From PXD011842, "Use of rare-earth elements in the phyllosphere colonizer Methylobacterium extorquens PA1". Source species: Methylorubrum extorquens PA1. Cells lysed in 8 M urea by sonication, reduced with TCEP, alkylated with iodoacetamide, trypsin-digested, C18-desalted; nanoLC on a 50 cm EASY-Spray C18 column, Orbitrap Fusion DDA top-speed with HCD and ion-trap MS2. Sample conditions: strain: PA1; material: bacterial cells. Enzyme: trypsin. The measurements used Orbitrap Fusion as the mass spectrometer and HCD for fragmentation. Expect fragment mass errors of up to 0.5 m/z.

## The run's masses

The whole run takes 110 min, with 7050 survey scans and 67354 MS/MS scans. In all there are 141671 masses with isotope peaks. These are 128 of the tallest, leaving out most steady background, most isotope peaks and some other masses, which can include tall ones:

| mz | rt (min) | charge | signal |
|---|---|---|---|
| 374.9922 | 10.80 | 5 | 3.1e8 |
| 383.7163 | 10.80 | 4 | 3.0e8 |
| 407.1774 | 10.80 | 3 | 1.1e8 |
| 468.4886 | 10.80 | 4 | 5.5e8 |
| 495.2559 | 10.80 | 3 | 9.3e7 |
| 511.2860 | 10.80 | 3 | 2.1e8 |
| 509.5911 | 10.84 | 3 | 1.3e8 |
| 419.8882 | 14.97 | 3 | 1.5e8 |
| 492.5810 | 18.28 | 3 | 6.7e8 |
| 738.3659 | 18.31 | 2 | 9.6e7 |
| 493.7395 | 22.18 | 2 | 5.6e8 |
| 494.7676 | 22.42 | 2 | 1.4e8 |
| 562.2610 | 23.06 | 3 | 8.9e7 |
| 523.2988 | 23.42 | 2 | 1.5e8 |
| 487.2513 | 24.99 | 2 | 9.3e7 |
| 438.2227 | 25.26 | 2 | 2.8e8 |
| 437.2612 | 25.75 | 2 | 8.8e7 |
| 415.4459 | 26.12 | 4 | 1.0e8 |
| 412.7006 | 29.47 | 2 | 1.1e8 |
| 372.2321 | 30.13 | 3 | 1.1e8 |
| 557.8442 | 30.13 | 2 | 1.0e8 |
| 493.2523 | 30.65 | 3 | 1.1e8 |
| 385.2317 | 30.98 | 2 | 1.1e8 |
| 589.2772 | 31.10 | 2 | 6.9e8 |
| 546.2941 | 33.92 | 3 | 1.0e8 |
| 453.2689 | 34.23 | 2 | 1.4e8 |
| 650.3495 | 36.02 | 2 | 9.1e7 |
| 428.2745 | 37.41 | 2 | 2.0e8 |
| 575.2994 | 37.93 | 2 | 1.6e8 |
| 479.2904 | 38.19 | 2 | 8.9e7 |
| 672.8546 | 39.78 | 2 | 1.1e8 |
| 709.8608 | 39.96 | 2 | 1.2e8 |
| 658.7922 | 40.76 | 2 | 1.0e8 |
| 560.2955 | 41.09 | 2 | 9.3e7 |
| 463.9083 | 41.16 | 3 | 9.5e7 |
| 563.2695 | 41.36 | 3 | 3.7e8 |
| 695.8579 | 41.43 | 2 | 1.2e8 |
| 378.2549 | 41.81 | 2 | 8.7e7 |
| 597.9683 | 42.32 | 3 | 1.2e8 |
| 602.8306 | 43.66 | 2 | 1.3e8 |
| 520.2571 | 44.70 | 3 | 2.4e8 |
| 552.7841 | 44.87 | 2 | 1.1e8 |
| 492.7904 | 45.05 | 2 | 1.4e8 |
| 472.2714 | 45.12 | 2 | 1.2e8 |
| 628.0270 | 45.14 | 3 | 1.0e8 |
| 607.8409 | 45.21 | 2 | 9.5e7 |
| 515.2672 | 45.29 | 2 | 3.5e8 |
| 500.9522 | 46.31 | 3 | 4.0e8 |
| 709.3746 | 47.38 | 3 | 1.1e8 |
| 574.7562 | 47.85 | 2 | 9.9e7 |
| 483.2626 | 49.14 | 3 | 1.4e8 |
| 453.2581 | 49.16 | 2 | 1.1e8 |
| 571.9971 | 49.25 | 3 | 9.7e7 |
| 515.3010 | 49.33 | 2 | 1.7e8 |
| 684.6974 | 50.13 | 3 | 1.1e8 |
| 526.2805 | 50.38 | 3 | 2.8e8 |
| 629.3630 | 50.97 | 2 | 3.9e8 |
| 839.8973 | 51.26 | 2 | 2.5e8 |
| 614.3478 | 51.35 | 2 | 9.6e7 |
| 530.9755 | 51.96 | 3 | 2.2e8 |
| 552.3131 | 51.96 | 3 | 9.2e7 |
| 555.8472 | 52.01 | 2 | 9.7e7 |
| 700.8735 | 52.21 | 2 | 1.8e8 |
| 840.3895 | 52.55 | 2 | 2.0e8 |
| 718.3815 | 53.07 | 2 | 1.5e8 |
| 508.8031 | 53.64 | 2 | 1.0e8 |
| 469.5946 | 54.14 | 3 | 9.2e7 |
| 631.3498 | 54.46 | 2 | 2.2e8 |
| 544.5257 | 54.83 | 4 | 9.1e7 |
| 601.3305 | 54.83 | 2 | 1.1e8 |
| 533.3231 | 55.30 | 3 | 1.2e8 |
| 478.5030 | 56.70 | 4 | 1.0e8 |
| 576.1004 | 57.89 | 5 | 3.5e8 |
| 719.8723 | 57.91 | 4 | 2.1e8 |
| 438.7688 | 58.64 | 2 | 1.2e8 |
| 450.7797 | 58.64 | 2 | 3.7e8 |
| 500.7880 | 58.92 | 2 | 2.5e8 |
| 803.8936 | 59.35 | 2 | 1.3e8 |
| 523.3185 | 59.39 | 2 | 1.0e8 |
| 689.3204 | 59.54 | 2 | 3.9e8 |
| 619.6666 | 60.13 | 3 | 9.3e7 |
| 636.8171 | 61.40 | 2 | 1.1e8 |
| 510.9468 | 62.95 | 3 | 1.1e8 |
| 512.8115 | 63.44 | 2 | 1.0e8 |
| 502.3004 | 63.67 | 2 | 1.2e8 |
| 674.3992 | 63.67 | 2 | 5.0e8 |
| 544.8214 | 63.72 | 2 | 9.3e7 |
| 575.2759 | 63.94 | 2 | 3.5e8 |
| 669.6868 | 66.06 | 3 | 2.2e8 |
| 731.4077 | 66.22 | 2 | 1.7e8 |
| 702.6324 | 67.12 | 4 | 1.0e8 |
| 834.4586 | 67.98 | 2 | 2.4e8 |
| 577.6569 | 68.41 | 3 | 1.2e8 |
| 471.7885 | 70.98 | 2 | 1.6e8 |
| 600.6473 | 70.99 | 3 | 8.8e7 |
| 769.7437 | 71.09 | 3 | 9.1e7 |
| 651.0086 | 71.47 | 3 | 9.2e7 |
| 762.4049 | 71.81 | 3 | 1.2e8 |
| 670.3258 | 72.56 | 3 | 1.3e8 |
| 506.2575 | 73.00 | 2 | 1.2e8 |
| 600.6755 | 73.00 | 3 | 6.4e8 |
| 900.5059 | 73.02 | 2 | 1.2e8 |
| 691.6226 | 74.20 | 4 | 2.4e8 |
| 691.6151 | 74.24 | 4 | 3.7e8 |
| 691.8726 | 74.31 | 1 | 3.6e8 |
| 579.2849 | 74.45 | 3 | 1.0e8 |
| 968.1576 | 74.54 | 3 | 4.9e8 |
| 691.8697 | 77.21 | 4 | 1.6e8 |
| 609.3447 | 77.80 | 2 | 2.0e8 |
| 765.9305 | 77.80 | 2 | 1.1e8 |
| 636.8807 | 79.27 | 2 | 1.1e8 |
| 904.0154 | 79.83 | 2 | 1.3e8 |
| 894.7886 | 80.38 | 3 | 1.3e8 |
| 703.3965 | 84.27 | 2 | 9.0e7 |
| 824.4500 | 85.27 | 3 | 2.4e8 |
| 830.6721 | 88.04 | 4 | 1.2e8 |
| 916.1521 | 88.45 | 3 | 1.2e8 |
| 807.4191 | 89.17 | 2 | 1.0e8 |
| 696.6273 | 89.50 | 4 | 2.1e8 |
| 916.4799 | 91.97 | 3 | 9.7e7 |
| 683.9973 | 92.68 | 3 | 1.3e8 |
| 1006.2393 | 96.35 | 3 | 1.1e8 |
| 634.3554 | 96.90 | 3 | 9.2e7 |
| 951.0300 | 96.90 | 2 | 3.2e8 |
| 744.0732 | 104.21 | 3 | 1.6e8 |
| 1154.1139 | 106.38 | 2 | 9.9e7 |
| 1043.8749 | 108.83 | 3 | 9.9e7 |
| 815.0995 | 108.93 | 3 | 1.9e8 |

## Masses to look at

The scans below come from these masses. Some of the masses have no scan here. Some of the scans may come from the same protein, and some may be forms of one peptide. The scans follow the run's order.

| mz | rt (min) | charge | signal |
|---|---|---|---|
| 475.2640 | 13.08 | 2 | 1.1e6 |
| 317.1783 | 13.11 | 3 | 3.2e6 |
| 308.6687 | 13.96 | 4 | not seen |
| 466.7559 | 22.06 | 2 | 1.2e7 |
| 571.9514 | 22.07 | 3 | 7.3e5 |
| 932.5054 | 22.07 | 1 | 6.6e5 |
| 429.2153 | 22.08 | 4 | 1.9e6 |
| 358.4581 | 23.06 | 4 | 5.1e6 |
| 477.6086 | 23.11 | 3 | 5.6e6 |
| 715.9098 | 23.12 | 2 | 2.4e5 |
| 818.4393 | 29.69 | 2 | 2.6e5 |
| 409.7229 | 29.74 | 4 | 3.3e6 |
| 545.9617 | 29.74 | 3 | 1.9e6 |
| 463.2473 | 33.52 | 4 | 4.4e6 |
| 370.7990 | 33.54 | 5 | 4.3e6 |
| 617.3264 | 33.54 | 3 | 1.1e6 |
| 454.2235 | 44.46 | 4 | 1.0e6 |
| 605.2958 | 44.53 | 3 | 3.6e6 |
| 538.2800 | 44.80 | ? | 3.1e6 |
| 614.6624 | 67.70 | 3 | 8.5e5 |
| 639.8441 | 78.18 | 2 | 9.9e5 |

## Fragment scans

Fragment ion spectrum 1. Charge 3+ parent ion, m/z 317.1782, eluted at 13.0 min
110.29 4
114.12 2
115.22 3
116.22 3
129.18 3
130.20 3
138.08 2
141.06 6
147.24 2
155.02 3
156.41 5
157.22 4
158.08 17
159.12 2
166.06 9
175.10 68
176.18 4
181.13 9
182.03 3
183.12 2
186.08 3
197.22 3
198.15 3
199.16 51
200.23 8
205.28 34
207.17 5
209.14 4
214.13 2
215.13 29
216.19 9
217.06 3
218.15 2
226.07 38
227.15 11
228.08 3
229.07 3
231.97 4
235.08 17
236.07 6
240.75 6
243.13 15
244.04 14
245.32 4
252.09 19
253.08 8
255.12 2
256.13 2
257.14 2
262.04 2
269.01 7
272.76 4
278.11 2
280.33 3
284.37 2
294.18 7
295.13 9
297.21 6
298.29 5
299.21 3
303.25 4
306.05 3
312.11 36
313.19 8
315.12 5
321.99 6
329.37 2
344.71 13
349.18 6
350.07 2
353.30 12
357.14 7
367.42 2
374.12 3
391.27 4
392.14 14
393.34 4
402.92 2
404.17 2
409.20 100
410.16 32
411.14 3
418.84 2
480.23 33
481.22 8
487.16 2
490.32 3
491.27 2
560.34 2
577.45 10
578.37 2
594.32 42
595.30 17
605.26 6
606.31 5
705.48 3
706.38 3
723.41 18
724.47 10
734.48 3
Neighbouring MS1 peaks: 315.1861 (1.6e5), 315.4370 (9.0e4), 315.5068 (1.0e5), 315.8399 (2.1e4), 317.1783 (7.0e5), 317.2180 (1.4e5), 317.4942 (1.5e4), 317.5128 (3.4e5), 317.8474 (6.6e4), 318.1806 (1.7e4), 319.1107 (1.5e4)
Putative IDs:
1. LIENAPHR [99%]
From: Putative hydrolase, metallo-beta-lactamase superfamily (KEC54_06100, A0A1P8QJK5, Methylorubrum extorquens)
Ion assignments:
y_1 +R: 175.10
y_2 +H: 312.11
y_3 +P: 409.20
y_3 2+: 205.28
y_4 +A: 480.23
y_5 +N: 594.32
y_6 +E: 723.41
y_1-NH3: 158.08
y_2-H2O: 294.18
y_2-NH3: 295.13
y_3-NH3: 392.14
y_6-H2O 2+: 353.30
b_2-H2O: 209.14
a_2: 199.16
y_3-NH3 isotope: 393.34
y_3 isotope: 410.16
y_4 isotope: 481.22
y_5 isotope: 595.30
y_6 isotope: 724.47

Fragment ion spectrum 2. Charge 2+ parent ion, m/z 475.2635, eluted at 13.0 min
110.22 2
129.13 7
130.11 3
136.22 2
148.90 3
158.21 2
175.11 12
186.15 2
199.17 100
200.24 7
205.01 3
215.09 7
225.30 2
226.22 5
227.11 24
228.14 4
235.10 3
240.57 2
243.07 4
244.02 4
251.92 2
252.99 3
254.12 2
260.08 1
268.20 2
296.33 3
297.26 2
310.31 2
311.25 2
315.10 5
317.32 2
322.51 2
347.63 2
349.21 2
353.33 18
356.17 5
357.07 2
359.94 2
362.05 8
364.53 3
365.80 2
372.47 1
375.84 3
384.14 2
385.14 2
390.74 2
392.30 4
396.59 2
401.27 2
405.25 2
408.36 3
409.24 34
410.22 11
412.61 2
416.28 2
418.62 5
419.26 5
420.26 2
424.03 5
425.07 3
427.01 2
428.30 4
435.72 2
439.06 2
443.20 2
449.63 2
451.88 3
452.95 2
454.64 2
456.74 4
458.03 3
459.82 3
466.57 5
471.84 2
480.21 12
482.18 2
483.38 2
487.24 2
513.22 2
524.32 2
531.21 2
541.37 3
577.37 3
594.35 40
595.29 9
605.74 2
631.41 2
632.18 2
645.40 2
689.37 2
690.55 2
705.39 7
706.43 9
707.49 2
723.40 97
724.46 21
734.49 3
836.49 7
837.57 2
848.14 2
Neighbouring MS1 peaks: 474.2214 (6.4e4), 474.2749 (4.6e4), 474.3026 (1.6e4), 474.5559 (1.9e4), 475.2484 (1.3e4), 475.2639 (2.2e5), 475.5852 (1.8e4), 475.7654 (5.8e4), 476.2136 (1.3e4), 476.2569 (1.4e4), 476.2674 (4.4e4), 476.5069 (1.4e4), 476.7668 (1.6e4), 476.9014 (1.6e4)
The same neutral mass as scan 1, at another charge and at about the same time. The peaks in common include scan 1's y_1, y_3, y_4, y_5 and y_6.
Putative IDs:
1. LIENAPHR [99%]
From: Putative hydrolase, metallo-beta-lactamase superfamily (KEC54_06100, A0A1P8QJK5, Methylorubrum extorquens)
Ion assignments:
y_1 +R: 175.11
y_3 +PH: 409.24
y_4 +A: 480.21
y_5 +N: 594.35
y_6 +E: 723.40
y_7 +I: 836.49
b_2 +LI: 227.11
b_3 +E: 356.17
b_5 +NA: 541.37
y_6-H2O: 705.39
y_6-H2O 2+: 353.33
b_5-NH3: 524.32
a_2: 199.17
y_3 isotope: 410.22
y_5 isotope: 595.29
y_6 isotope: 724.46
y_7 isotope: 837.57

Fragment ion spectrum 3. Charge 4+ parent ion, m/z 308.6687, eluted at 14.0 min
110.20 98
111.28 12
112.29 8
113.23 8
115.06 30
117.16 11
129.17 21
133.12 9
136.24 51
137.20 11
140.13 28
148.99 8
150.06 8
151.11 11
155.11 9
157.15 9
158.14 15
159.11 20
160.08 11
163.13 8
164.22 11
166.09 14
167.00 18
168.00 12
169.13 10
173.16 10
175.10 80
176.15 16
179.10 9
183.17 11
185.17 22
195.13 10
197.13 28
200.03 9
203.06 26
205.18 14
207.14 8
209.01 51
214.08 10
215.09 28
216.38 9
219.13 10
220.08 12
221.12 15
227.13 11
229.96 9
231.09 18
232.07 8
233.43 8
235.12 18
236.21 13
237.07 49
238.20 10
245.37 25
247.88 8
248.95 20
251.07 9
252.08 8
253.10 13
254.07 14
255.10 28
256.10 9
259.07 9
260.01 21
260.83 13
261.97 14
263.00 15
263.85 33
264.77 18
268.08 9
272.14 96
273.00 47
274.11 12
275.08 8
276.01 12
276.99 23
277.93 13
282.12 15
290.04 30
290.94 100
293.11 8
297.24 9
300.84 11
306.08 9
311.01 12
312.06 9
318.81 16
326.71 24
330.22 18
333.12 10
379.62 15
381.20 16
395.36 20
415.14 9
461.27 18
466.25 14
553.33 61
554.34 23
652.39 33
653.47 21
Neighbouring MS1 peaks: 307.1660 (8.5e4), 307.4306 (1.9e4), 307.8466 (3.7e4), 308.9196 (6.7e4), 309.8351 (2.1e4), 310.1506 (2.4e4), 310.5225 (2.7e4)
Putative IDs:
1. TELVHVSGHPR [95%]
From: Putative hydrolase, metallo-beta-lactamase superfamily (KEC54_06100, A0A1P8QJK5, Methylorubrum extorquens)
Ion assignments:
y_1 +R: 175.10
y_2 +P: 272.14
y_4 +GH: 466.25
y_5 +S: 553.33
y_6 +V: 652.39
y_6 2+: 326.71
y_7 2+ +H: 395.36
y_7 3+: 263.85
b_2 +TE: 231.09
b_5 2+ +LVH: 290.94
immonium H: 110.20
y_5 isotope: 554.34

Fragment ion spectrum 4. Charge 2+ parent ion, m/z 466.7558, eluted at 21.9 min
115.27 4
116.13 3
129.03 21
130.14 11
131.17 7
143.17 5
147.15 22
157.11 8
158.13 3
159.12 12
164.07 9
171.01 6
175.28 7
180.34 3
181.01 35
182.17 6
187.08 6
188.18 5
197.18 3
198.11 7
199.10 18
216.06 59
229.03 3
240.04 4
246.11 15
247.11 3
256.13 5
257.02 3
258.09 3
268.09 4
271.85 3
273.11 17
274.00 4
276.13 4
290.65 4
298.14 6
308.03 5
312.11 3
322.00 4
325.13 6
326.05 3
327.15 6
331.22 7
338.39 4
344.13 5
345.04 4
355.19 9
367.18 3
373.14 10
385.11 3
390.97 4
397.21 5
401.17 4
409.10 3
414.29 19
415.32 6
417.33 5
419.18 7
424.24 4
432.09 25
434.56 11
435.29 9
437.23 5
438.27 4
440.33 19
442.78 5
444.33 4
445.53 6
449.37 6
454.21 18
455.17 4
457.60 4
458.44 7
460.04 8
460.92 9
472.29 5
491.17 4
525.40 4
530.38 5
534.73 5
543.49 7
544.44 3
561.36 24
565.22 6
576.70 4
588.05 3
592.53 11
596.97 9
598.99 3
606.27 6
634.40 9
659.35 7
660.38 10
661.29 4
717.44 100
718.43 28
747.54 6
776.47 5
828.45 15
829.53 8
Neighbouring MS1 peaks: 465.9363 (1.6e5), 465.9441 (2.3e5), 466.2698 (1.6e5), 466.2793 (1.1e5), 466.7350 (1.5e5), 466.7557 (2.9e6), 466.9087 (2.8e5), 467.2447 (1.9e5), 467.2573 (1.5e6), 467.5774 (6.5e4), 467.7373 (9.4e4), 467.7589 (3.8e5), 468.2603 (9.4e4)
Putative IDs:
1. SQGVESVVK [99%]
From: Putative hydrolase, metallo-beta-lactamase superfamily (KEC54_06100, A0A1P8QJK5, Methylorubrum extorquens)
Ion assignments:
y_1 +K: 147.15
y_2 +V: 246.11
y_5 +ESV: 561.36
y_6 +V: 660.38
y_7 +G: 717.44
b_2 +SQ: 216.06
b_3 +G: 273.11
y_1-H2O: 129.03
y_8-NH3: 828.45
b_2-H2O: 198.11
b_2-NH3: 199.10
b_3-NH3: 256.13
b_4-NH3: 355.19
y_4-H2O or y_8-H2O 2+: 414.29
y_6 isotope: 661.29
y_7 isotope: 718.43
y_8-NH3 isotope: 829.53

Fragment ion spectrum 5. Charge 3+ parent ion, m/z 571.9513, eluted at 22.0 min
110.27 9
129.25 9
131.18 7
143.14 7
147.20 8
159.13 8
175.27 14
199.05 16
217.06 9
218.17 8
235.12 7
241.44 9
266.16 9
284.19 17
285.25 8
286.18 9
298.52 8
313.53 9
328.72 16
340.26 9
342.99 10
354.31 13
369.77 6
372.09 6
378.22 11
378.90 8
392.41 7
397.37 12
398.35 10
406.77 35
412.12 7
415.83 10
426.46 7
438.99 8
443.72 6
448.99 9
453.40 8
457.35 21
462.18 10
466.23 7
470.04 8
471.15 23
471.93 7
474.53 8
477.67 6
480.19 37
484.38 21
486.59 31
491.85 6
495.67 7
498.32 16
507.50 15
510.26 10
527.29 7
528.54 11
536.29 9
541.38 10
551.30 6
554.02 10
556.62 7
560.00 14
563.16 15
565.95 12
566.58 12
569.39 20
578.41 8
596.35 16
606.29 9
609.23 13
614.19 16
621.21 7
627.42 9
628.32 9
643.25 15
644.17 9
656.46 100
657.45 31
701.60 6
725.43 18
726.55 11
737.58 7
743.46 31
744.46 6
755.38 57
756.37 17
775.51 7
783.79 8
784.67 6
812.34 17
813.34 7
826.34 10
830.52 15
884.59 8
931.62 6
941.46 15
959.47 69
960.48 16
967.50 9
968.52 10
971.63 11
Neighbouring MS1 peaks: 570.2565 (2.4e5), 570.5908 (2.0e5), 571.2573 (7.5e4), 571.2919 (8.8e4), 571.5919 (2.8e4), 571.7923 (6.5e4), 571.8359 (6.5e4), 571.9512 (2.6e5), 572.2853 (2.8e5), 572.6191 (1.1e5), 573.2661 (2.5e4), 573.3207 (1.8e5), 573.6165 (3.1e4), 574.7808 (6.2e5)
Putative IDs:
1. EGRSPSESEVSATLHK [99%]
From: Putative hydrolase, metallo-beta-lactamase superfamily (KEC54_06100, A0A1P8QJK5, Methylorubrum extorquens)
Ion assignments:
y_1 +K: 147.20
y_2 +H: 284.19
y_3 +L: 397.37
y_4 +T: 498.32
y_5 +A: 569.39
y_6 +S: 656.46
y_6 2+: 328.72
y_7 +V: 755.38
y_7 2+: 378.22
y_8 +E: 884.59
y_9 +S: 971.63
y_9 2+: 486.59
b_5: 527.29
b_7 +SE: 743.46
b_8 2+ +S: 415.83
b_9 +E: 959.47
b_9 2+: 480.19
y_2-H2O: 266.16
b_6-H2O: 596.35
b_8-H2O: 812.34
b_8-H2O 2+: 406.77
b_9-H2O: 941.46
a_2: 159.13
b_5-NH3 or y_14 3+: 510.26
y_6 isotope: 657.45
b_7 isotope: 744.46
y_7 isotope: 756.37
b_9 isotope: 960.48

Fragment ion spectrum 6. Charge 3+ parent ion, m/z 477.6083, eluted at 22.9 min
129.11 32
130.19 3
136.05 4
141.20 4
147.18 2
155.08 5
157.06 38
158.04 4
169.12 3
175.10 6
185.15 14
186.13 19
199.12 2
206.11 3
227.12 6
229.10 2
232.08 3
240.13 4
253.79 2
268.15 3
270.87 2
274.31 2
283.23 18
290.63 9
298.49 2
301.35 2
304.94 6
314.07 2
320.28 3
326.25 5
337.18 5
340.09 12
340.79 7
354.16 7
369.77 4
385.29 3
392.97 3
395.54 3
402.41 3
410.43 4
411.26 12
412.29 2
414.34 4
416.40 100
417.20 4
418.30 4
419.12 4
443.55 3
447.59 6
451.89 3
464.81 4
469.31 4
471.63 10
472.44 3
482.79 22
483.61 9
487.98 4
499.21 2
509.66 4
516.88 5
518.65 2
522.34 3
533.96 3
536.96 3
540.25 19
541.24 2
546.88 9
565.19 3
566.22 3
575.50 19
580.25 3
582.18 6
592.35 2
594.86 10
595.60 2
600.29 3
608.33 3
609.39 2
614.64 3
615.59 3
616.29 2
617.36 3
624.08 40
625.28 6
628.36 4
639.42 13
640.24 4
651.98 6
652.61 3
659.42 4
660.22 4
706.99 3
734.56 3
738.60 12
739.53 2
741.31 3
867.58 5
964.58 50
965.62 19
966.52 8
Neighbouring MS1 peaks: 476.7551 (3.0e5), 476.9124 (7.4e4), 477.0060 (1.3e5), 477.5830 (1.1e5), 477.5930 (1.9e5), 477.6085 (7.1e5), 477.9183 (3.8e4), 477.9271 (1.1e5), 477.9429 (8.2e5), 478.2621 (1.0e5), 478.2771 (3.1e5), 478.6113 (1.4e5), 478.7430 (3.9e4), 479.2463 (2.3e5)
Putative IDs:
1. LAPGKPEVVEHVR [99%]
From: Putative hydrolase, metallo-beta-lactamase superfamily (KEC54_06100, A0A1P8QJK5, Methylorubrum extorquens)
Ion assignments:
y_1 +R: 175.10
y_3 +HV: 411.26
y_4 +E: 540.25
y_5 +V: 639.42
y_6 +V: 738.60
y_6 2+: 369.77
y_7 +E: 867.58
y_8 +P: 964.58
y_8 2+: 482.79
y_9 2+ +K: 546.88
y_10 2+ +G: 575.50
y_11 2+ +P: 624.08
y_11 3+: 416.40
y_12 2+ +A: 659.42
b_2 +LA: 185.15
y_4-H2O: 522.34
y_1-H2O or a_2: 157.06
p-H2O 3+: 471.63
y_3 isotope: 412.29
y_4 isotope: 541.24
y_5 isotope: 640.24
y_6 isotope: 739.53
y_8 isotope: 965.62

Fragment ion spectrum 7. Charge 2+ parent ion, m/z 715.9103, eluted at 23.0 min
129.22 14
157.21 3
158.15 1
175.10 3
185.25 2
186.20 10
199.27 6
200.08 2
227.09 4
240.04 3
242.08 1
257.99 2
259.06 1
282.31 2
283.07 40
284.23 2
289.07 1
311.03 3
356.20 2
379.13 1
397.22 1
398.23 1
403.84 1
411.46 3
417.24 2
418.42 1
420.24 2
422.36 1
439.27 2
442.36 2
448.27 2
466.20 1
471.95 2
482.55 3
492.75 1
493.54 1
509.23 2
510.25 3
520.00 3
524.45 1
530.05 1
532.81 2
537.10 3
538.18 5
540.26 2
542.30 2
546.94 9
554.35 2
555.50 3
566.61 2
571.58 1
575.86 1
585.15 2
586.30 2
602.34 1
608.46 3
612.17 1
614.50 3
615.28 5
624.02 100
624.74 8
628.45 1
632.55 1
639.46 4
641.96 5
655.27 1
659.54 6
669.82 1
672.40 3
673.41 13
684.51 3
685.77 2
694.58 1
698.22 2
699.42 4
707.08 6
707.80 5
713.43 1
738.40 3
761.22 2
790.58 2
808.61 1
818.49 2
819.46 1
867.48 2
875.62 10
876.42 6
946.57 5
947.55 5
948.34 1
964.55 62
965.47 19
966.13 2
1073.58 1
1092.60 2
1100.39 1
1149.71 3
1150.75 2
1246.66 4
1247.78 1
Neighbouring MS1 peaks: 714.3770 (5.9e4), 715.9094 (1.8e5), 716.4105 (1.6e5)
Same neutral mass as scan 6, at another charge and at about the same time. The peaks in common include that scan's y_1, y_3, y_5, y_6, y_8, y_9 2+, y_11 2+ and y_12 2+.
Putative IDs:
1. LAPGKPEVVEHVR [99%]
From: Putative hydrolase, metallo-beta-lactamase superfamily (KEC54_06100, A0A1P8QJK5, Methylorubrum extorquens)
Ion assignments:
y_1 +R: 175.10
y_3 +HV: 411.46
y_5 +VE: 639.46
y_6 +V: 738.40
y_8 +PE: 964.55
y_9 2+ +K: 546.94
y_10 +G: 1149.71
y_11 +P: 1246.66
y_11 2+: 624.02
y_12 2+ +A: 659.54
b_2 +LA: 185.25
b_6 2+: 283.07
y_8-H2O: 946.57
y_8-NH3: 947.55
p-H2O 2+: 707.08
y_8 isotope: 965.47
y_10 isotope: 1150.75
y_11 isotope: 1247.78

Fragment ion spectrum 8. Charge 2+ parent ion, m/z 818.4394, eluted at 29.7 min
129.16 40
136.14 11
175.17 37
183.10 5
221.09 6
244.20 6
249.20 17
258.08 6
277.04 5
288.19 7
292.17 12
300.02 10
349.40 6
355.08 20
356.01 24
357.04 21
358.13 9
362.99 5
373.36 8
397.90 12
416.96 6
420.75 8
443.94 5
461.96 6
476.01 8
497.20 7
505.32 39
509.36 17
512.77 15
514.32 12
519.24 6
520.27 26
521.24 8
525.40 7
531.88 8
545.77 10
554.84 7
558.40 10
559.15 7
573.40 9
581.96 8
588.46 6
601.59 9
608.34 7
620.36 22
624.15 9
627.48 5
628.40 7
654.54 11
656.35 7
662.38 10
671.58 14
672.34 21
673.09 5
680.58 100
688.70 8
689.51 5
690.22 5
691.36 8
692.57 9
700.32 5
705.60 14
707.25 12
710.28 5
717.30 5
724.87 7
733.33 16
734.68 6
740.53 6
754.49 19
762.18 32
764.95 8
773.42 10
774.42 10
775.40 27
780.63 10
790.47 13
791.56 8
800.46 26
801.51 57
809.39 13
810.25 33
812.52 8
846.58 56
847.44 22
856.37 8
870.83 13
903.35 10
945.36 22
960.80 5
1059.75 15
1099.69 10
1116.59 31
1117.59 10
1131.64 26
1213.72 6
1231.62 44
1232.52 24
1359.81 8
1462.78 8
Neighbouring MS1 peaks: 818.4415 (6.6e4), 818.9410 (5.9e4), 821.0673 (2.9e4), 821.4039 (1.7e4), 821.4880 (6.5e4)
Putative IDs:
1. LYKDGNVLIDSKDR [99%]
From: Putative hydrolase, metallo-beta-lactamase superfamily (KEC54_06100, A0A1P8QJK5, Methylorubrum extorquens)
Ion assignments:
y_1 +R: 175.17
y_4 +SKD: 505.32
y_5 +D: 620.36
y_6 +I: 733.33
y_7 +L: 846.58
y_9 +NV: 1059.75
y_10 +G: 1116.59
y_11 +D: 1231.62
y_12 +K: 1359.81
y_12 2+: 680.58
y_13 2+ +Y: 762.18
b_2 +LY: 277.04
b_4 +KD: 520.27
b_6 +GN: 691.36
b_7 +V: 790.47
b_10 +LID: 1131.64
y_11-H2O: 1213.72
y_12-H2O 2+: 671.58
b_7-NH3: 773.42
a_2: 249.20
p-H2O 2+: 809.39
immonium Y: 136.14
b_4 isotope: 521.24
b_7 isotope: 791.56
y_7 isotope: 847.44
y_10 isotope: 1117.59
y_11 isotope: 1232.52

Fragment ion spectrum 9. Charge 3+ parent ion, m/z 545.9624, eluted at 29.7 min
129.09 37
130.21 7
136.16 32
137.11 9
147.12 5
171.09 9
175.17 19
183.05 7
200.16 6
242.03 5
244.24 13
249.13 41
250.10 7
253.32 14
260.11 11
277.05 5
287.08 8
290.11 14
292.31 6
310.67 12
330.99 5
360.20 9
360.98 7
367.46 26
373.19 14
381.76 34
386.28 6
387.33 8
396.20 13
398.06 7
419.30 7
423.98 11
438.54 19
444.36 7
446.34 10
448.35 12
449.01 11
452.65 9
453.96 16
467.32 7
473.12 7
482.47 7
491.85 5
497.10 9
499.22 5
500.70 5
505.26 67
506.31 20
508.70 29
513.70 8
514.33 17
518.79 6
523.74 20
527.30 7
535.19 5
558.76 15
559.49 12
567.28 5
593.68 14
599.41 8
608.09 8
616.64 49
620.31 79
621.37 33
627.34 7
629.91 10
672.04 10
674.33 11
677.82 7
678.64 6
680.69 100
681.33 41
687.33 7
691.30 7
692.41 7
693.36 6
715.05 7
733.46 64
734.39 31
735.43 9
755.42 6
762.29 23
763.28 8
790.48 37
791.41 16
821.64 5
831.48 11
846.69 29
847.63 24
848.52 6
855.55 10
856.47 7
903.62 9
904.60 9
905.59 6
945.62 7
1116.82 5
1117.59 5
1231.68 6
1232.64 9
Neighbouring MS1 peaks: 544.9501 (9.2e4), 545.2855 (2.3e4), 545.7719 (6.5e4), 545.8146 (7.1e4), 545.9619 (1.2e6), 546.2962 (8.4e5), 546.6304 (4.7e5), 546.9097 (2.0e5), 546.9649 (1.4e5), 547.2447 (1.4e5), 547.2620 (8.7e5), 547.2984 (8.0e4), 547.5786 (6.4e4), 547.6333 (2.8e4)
The same neutral mass as scan 8, in a different charge state and at about the same time. Recurring here: that scan's b_7, y_1, y_4, y_5, y_6, y_11, y_12 2+ and y_13 2+.
Putative IDs:
1. LYKDGNVLIDSKDR [99%]
From: Putative hydrolase, metallo-beta-lactamase superfamily (KEC54_06100, A0A1P8QJK5, Methylorubrum extorquens)
Ion assignments:
y_1 +R: 175.17
y_2 +D: 290.11
y_4 +SK: 505.26
y_4 2+: 253.32
y_5 +D: 620.31
y_5 2+: 310.67
y_6 +I: 733.46
y_7 2+ +L: 423.98
y_8 +V: 945.62
y_10 2+ +GN: 558.76
y_10 3+: 373.19
y_11 +D: 1231.68
y_11 2+: 616.64
y_12 2+ +K: 680.69
y_13 2+ +Y: 762.29
b_6: 691.30
b_7 +V: 790.48
b_7 2+: 396.20
b_8 +L: 903.62
b_8 2+: 452.65
a_2: 249.13
b_9 2+ or y_13 3+: 508.70
b_6-NH3 or b_12 2+: 674.33
immonium Y: 136.16
y_4 isotope: 506.31
y_5 isotope: 621.37
y_6 isotope: 734.39
b_7 isotope: 791.41

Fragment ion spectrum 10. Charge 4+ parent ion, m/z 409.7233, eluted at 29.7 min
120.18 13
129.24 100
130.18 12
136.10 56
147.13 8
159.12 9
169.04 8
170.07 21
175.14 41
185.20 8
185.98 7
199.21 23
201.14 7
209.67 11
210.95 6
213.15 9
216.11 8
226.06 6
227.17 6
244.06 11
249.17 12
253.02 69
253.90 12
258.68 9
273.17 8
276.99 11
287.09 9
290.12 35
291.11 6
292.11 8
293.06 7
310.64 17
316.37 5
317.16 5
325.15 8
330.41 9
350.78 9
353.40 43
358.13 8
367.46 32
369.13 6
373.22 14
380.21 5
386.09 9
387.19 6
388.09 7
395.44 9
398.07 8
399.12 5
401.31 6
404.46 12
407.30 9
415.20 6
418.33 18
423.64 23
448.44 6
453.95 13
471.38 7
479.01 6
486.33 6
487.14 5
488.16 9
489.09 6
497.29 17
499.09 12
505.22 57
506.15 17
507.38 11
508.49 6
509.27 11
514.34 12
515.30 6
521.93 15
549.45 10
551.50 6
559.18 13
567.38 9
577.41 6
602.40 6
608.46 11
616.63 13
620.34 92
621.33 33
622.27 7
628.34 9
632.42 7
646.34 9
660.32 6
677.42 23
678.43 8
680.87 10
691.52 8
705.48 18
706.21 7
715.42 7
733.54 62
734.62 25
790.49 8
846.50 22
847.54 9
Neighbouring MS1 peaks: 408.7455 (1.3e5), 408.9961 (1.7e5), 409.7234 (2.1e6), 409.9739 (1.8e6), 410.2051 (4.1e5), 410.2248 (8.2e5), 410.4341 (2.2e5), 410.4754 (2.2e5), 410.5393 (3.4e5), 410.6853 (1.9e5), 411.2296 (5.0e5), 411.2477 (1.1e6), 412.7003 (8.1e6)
Same neutral mass as scan 8, in a different charge state and at about the same time. The peaks in common include that scan's b_6, b_7, y_1, y_4, y_5, y_6 and y_7.
Putative IDs:
1. LYKDGNVLIDSKDR [99%]
From: Putative hydrolase, metallo-beta-lactamase superfamily (KEC54_06100, A0A1P8QJK5, Methylorubrum extorquens)
Ion assignments:
y_1 +R: 175.14
y_2 +D: 290.12
y_3 +K: 418.33
y_4 +S: 505.22
y_5 +D: 620.34
y_6 +I: 733.54
y_6 2+: 367.46
y_7 +L: 846.50
y_11 2+: 616.63
b_5: 577.41
b_6 +N: 691.52
b_7 +V: 790.49
y_2-NH3: 273.17
y_5-H2O: 602.40
y_6-H2O: 715.42
a_2: 249.17
y_10 2+ or b_5-H2O: 559.18
immonium Y: 136.10
y_4 isotope: 506.15
y_5 isotope: 621.33
y_6 isotope: 734.62
y_7 isotope: 847.54

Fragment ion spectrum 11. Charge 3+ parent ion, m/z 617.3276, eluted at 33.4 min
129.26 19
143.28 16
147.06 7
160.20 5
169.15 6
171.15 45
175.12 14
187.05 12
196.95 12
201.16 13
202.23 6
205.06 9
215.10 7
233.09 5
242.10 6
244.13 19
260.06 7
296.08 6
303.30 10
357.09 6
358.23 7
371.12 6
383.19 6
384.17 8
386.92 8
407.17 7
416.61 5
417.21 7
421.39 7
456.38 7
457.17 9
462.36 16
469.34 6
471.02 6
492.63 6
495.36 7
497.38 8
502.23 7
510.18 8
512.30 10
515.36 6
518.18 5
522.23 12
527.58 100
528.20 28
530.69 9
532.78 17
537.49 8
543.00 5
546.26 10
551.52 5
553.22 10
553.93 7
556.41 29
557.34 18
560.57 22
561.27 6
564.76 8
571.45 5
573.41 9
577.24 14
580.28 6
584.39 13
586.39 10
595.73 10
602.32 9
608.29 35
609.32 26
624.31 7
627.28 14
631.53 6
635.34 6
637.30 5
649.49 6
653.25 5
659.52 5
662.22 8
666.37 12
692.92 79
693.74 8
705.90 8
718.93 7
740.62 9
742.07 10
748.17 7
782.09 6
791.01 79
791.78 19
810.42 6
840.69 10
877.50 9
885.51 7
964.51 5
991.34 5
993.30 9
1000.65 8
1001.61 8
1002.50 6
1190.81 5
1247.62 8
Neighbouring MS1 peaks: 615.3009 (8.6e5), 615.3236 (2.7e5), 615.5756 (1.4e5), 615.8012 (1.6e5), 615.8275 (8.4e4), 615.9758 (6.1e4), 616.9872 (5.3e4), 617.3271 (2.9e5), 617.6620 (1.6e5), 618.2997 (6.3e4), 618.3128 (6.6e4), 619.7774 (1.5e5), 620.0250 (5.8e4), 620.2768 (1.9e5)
Putative IDs:
1. AVVPVHGEALHLDEHAR [99%]
From: Putative hydrolase, metallo-beta-lactamase superfamily (KEC54_06100, A0A1P8QJK5, Methylorubrum extorquens)
Ion assignments:
y_1 +R: 175.12
y_3 +HA: 383.19
y_4 +E: 512.30
y_5 +D: 627.28
y_6 +L: 740.62
y_7 +H: 877.50
y_10 2+ +EAL: 595.73
y_11 +G: 1247.62
y_11 2+: 624.31
y_12 2+ +H: 692.92
y_12 3+: 462.36
y_14 2+ +PV: 791.01
y_14 3+: 527.58
y_15 2+ +V: 840.69
b_2 +AV: 171.15
a_3: 242.10

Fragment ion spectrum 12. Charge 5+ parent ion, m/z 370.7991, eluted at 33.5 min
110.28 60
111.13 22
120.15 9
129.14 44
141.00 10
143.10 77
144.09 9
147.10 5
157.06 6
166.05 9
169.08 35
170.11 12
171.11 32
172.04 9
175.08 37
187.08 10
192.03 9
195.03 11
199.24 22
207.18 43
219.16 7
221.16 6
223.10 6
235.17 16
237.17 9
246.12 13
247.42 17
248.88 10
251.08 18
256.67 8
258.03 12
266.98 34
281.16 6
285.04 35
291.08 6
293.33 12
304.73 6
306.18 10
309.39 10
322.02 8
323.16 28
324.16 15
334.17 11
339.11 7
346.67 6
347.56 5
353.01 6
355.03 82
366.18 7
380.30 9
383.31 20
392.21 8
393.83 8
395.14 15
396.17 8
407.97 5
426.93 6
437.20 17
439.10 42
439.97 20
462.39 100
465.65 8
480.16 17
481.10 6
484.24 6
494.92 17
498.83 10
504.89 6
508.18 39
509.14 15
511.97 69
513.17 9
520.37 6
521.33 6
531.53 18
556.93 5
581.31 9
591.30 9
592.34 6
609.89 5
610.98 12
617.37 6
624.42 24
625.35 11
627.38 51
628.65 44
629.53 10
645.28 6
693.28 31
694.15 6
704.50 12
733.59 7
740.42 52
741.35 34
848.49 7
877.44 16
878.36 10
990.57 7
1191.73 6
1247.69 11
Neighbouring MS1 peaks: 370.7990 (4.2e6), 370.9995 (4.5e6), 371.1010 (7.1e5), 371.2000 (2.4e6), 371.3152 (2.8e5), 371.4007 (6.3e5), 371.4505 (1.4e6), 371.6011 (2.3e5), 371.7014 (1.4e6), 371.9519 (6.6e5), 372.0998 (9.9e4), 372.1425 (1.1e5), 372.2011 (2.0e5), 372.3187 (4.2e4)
The same neutral mass as scan 11, at another charge and at about the same time. Shared peaks include that scan's y_3, y_5, y_6, y_7, y_11, y_11 2+, y_12 2+ and y_12 3+.
Putative IDs:
1. AVVPVHGEALHLDEHAR [99%]
From: Putative hydrolase, metallo-beta-lactamase superfamily (KEC54_06100, A0A1P8QJK5, Methylorubrum extorquens)
Ion assignments:
y_1 +R: 175.08
y_2 +A: 246.12
y_3 +H: 383.31
y_4 2+ +E: 256.67
y_5 +D: 627.38
y_6 +L: 740.42
y_7 +H: 877.44
y_8 +L: 990.57
y_9 2+ +A: 531.53
y_11 +GE: 1247.69
y_11 2+: 624.42
y_12 2+ +H: 693.28
y_12 3+: 462.39
b_2 +AV: 171.11
b_8 2+: 395.14
y_1-H2O: 157.06
y_3-NH3: 366.18
a_2: 143.10
immonium H: 110.28
y_7 isotope: 878.36

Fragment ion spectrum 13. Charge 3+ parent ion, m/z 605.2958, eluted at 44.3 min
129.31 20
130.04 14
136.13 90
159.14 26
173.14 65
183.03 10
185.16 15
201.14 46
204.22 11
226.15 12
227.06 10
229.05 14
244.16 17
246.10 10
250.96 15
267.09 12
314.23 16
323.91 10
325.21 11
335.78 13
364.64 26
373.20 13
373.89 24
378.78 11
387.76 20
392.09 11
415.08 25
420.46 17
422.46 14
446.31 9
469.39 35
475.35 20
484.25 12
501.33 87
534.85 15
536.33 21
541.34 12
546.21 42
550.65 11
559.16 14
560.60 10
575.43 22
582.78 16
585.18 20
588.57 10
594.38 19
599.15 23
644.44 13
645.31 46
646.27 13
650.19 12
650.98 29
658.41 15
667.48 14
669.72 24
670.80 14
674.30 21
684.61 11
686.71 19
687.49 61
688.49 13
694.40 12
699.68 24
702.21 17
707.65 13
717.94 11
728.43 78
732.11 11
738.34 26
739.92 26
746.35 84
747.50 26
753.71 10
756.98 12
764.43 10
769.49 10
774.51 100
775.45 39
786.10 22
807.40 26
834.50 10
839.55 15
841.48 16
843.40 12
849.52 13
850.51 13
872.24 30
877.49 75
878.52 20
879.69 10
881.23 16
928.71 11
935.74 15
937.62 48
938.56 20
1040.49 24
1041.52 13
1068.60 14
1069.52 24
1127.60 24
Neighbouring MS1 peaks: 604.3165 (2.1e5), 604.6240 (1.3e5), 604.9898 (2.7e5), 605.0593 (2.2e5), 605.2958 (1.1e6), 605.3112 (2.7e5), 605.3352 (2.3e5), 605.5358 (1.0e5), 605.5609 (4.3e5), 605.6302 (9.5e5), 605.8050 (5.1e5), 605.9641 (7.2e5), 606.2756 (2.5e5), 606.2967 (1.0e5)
Putative IDs:
1. REEMVTMYSWTRPK [99%]
From: Putative hydrolase, metallo-beta-lactamase superfamily (KEC54_06100, A0A1P8QJK5, Methylorubrum extorquens)
Ion assignments:
y_2 +PK: 244.16
y_4 +TR: 501.33
y_5 +W: 687.49
y_6 +S: 774.51
y_7 +Y: 937.62
y_7 2+: 469.39
y_8 +M: 1068.60
y_8 2+: 534.85
b_3 +REE: 415.08
b_4 +M: 546.21
b_5 +V: 645.31
b_6 +T: 746.35
b_6 2+: 373.89
b_7 +M: 877.49
b_8 +Y: 1040.49
b_9 +S: 1127.60
b_12 2+ +WTR: 786.10
b_13 2+ +P: 834.50
y_2-H2O: 226.15
b_6-H2O: 728.43
immonium Y: 136.13
immonium W: 159.14
b_5 isotope: 646.27
y_5 isotope: 688.49
b_6 isotope: 747.50
y_6 isotope: 775.45
b_7 isotope: 878.52
y_7 isotope: 938.56
b_8 isotope: 1041.52

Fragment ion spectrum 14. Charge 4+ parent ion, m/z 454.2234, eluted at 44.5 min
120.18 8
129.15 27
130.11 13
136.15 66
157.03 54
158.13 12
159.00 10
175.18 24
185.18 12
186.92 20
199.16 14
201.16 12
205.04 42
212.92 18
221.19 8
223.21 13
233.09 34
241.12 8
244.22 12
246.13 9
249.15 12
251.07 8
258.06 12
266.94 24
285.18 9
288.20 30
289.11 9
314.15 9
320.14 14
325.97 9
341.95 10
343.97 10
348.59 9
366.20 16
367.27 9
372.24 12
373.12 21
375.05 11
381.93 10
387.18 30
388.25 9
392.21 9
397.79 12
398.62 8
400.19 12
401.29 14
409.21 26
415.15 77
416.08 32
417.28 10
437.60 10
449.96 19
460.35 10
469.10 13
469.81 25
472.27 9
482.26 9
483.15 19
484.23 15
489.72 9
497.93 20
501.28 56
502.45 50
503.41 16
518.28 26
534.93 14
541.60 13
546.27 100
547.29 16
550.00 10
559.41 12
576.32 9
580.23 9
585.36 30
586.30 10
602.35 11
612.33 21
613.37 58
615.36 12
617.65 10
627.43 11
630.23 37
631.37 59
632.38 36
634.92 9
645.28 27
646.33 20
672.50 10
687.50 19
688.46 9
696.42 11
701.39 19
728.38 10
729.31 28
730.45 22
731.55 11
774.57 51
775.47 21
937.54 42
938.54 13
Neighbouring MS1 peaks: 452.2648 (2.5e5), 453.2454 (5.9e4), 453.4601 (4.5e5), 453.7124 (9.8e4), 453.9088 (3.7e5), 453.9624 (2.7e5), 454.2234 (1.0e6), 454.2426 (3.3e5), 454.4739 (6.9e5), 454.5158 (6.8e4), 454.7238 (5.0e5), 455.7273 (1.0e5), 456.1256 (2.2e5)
Same neutral mass as scan 13, in a different charge state and at about the same time. The peaks in common include scan 13's b_3, b_4, b_5, y_2, y_4, y_6, y_7 and y_8 2+.
Putative IDs:
1. REEMVTMYSWTRPK [99%]
From: Putative hydrolase, metallo-beta-lactamase superfamily (KEC54_06100, A0A1P8QJK5, Methylorubrum extorquens)
Ion assignments:
y_2 +PK: 244.22
y_3 +R: 400.19
y_4 +T: 501.28
y_4 2+: 251.07
y_6 +SW: 774.57
y_7 +Y: 937.54
y_8 2+ +M: 534.93
y_9 2+ +T: 585.36
y_10 2+ +V: 634.92
b_3 +REE: 415.15
b_4 +M: 546.27
b_5 +V: 645.28
b_6-H2O: 728.38
b_6-NH3: 729.31
a_3: 387.18
a_1 or y_1-H2O: 129.15
immonium Y: 136.15
b_4 isotope: 547.29
y_6 isotope: 775.47
y_7 isotope: 938.54

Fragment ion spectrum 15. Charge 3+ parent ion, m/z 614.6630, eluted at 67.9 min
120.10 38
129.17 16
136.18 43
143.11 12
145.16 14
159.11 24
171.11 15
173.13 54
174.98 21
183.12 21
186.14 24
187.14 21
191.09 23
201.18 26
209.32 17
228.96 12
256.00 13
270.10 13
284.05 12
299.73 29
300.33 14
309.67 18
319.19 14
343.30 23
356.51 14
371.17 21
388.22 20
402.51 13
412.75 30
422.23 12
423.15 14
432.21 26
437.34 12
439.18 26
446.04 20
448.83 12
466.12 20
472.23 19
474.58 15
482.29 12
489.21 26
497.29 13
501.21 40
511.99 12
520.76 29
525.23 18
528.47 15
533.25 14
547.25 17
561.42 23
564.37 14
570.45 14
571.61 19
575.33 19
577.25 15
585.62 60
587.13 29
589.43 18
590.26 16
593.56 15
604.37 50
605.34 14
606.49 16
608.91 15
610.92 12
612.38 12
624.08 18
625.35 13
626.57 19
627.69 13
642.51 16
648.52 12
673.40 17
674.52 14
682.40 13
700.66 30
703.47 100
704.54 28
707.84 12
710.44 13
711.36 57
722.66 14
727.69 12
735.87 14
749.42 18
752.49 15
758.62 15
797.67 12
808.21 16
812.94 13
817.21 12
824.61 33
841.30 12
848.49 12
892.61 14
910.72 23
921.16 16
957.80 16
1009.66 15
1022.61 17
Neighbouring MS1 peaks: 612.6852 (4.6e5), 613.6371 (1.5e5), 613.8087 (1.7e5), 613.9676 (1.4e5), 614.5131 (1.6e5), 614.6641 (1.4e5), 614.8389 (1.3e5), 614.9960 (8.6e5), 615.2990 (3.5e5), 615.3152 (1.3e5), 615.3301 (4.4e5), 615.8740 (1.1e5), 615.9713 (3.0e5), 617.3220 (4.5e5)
Putative IDs:
1. GRTGEPLLDTVVDTVNR [99%]
From: Putative hydrolase, metallo-beta-lactamase superfamily (KEC54_06100, A0A1P8QJK5, Methylorubrum extorquens)
Ion assignments:
y_1 +R: 174.98
y_3 +VN: 388.22
y_4 +T: 489.21
y_5 +D: 604.37
y_6 +V: 703.47
y_13 2+: 735.87
b_5: 501.21
b_7 +PL: 711.36
b_8 +L: 824.61
b_8 2+: 412.75
b_10 2+ +DT: 520.76
b_11 2+ +V: 570.45
a_2: 186.14
p-H2O 3+: 608.91
y_5 isotope: 605.34
y_6 isotope: 704.54

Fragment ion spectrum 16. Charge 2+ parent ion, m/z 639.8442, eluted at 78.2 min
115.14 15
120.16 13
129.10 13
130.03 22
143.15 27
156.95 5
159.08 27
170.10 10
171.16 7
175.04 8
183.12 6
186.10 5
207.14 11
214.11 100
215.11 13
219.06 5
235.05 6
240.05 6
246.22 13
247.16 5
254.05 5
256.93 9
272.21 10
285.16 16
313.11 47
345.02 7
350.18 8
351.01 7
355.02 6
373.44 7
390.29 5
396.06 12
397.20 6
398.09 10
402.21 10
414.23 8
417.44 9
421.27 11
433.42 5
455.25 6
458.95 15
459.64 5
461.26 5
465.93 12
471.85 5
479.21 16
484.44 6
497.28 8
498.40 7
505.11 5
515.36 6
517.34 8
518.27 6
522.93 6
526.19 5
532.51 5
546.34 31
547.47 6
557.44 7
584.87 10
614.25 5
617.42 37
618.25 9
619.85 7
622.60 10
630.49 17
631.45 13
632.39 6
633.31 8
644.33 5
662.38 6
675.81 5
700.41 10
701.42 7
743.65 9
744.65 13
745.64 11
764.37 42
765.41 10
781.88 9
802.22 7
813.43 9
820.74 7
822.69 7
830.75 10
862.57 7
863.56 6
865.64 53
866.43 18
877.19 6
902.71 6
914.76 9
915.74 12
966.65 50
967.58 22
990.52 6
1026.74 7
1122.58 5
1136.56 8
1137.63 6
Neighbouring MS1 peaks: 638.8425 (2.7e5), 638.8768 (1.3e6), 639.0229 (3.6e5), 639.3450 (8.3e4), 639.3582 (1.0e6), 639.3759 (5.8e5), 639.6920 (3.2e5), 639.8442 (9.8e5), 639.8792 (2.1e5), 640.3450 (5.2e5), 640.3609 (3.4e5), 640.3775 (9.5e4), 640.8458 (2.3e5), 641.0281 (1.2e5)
Putative IDs:
1. [+43.0058]-VAVTTFASNVAR [90%]
From: Putative hydrolase, metallo-beta-lactamase superfamily (KEC54_06100, A0A1P8QJK5, Methylorubrum extorquens)
Ion assignments:
y_1 +R: 175.04
y_2 +A: 246.22
y_5 +SNV: 546.34
y_6 +A: 617.42
y_7 +F: 764.37
y_8 +T: 865.64
y_8 2+: 433.42
y_9 +T: 966.65
y_11 +AV: 1136.56
b_1 +[+43.0058]-V: 143.15
b_2 +A: 214.11
b_3 +V: 313.11
b_4 +T: 414.23
b_5 +T: 515.36
b_6 +F: 662.38
b_5-H2O: 497.28
b_6-H2O: 644.33
a_1: 115.14
a_2: 186.10
a_3: 285.16
immonium F: 120.16
y_5 isotope: 547.47
y_6 isotope: 618.25
y_7 isotope: 765.41
y_9 isotope: 967.58
y_11 isotope: 1137.63

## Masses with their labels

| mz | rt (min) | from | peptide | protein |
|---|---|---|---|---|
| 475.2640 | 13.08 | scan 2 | LIENAPHR | Putative hydrolase, metallo-beta-lactamase superfamily (A0A1P8QJK5) |
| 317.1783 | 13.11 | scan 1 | LIENAPHR | Putative hydrolase, metallo-beta-lactamase superfamily (A0A1P8QJK5) |
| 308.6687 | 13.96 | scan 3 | TELVHVSGHPR | Putative hydrolase, metallo-beta-lactamase superfamily (A0A1P8QJK5) |
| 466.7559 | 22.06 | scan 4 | SQGVESVVK | Putative hydrolase, metallo-beta-lactamase superfamily (A0A1P8QJK5) |
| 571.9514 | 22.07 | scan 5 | EGRSPSESEVSATLHK | Putative hydrolase, metallo-beta-lactamase superfamily (A0A1P8QJK5) |
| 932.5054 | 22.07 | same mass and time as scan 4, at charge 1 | SQGVESVVK | Putative hydrolase, metallo-beta-lactamase superfamily (A0A1P8QJK5) |
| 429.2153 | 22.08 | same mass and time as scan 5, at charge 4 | EGRSPSESEVSATLHK | Putative hydrolase, metallo-beta-lactamase superfamily (A0A1P8QJK5) |
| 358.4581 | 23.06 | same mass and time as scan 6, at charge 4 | LAPGKPEVVEHVR | Putative hydrolase, metallo-beta-lactamase superfamily (A0A1P8QJK5) |
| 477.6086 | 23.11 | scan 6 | LAPGKPEVVEHVR | Putative hydrolase, metallo-beta-lactamase superfamily (A0A1P8QJK5) |
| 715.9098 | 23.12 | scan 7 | LAPGKPEVVEHVR | Putative hydrolase, metallo-beta-lactamase superfamily (A0A1P8QJK5) |
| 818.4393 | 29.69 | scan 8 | LYKDGNVLIDSKDR | Putative hydrolase, metallo-beta-lactamase superfamily (A0A1P8QJK5) |
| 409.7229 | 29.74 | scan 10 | LYKDGNVLIDSKDR | Putative hydrolase, metallo-beta-lactamase superfamily (A0A1P8QJK5) |
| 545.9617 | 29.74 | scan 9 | LYKDGNVLIDSKDR | Putative hydrolase, metallo-beta-lactamase superfamily (A0A1P8QJK5) |
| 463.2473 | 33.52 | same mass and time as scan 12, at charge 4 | AVVPVHGEALHLDEHAR | Putative hydrolase, metallo-beta-lactamase superfamily (A0A1P8QJK5) |
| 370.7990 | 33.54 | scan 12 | AVVPVHGEALHLDEHAR | Putative hydrolase, metallo-beta-lactamase superfamily (A0A1P8QJK5) |
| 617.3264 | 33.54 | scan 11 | AVVPVHGEALHLDEHAR | Putative hydrolase, metallo-beta-lactamase superfamily (A0A1P8QJK5) |
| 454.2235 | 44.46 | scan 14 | REEMVTMYSWTRPK | Putative hydrolase, metallo-beta-lactamase superfamily (A0A1P8QJK5) |
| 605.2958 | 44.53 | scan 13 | REEMVTMYSWTRPK | Putative hydrolase, metallo-beta-lactamase superfamily (A0A1P8QJK5) |
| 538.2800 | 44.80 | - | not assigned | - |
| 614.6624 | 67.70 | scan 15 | GRTGEPLLDTVVDTVNR | Putative hydrolase, metallo-beta-lactamase superfamily (A0A1P8QJK5) |
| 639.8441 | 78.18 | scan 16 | [+43.0058]-VAVTTFASNVAR | Putative hydrolase, metallo-beta-lactamase superfamily (A0A1P8QJK5) |

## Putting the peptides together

- Scans 1, 2, 3, 4, 5, 6, 7, 8, 9, 10, 11, 12, 13, 14, 15 and 16: 10 peptides of Putative hydrolase, metallo-beta-lactamase superfamily (KEC54_06100, A0A1P8QJK5, Methylorubrum extorquens). These scans cover residues 207-242, 364-405, 409-417, 426-438, 442-455 and 496-512 of its 557 residues.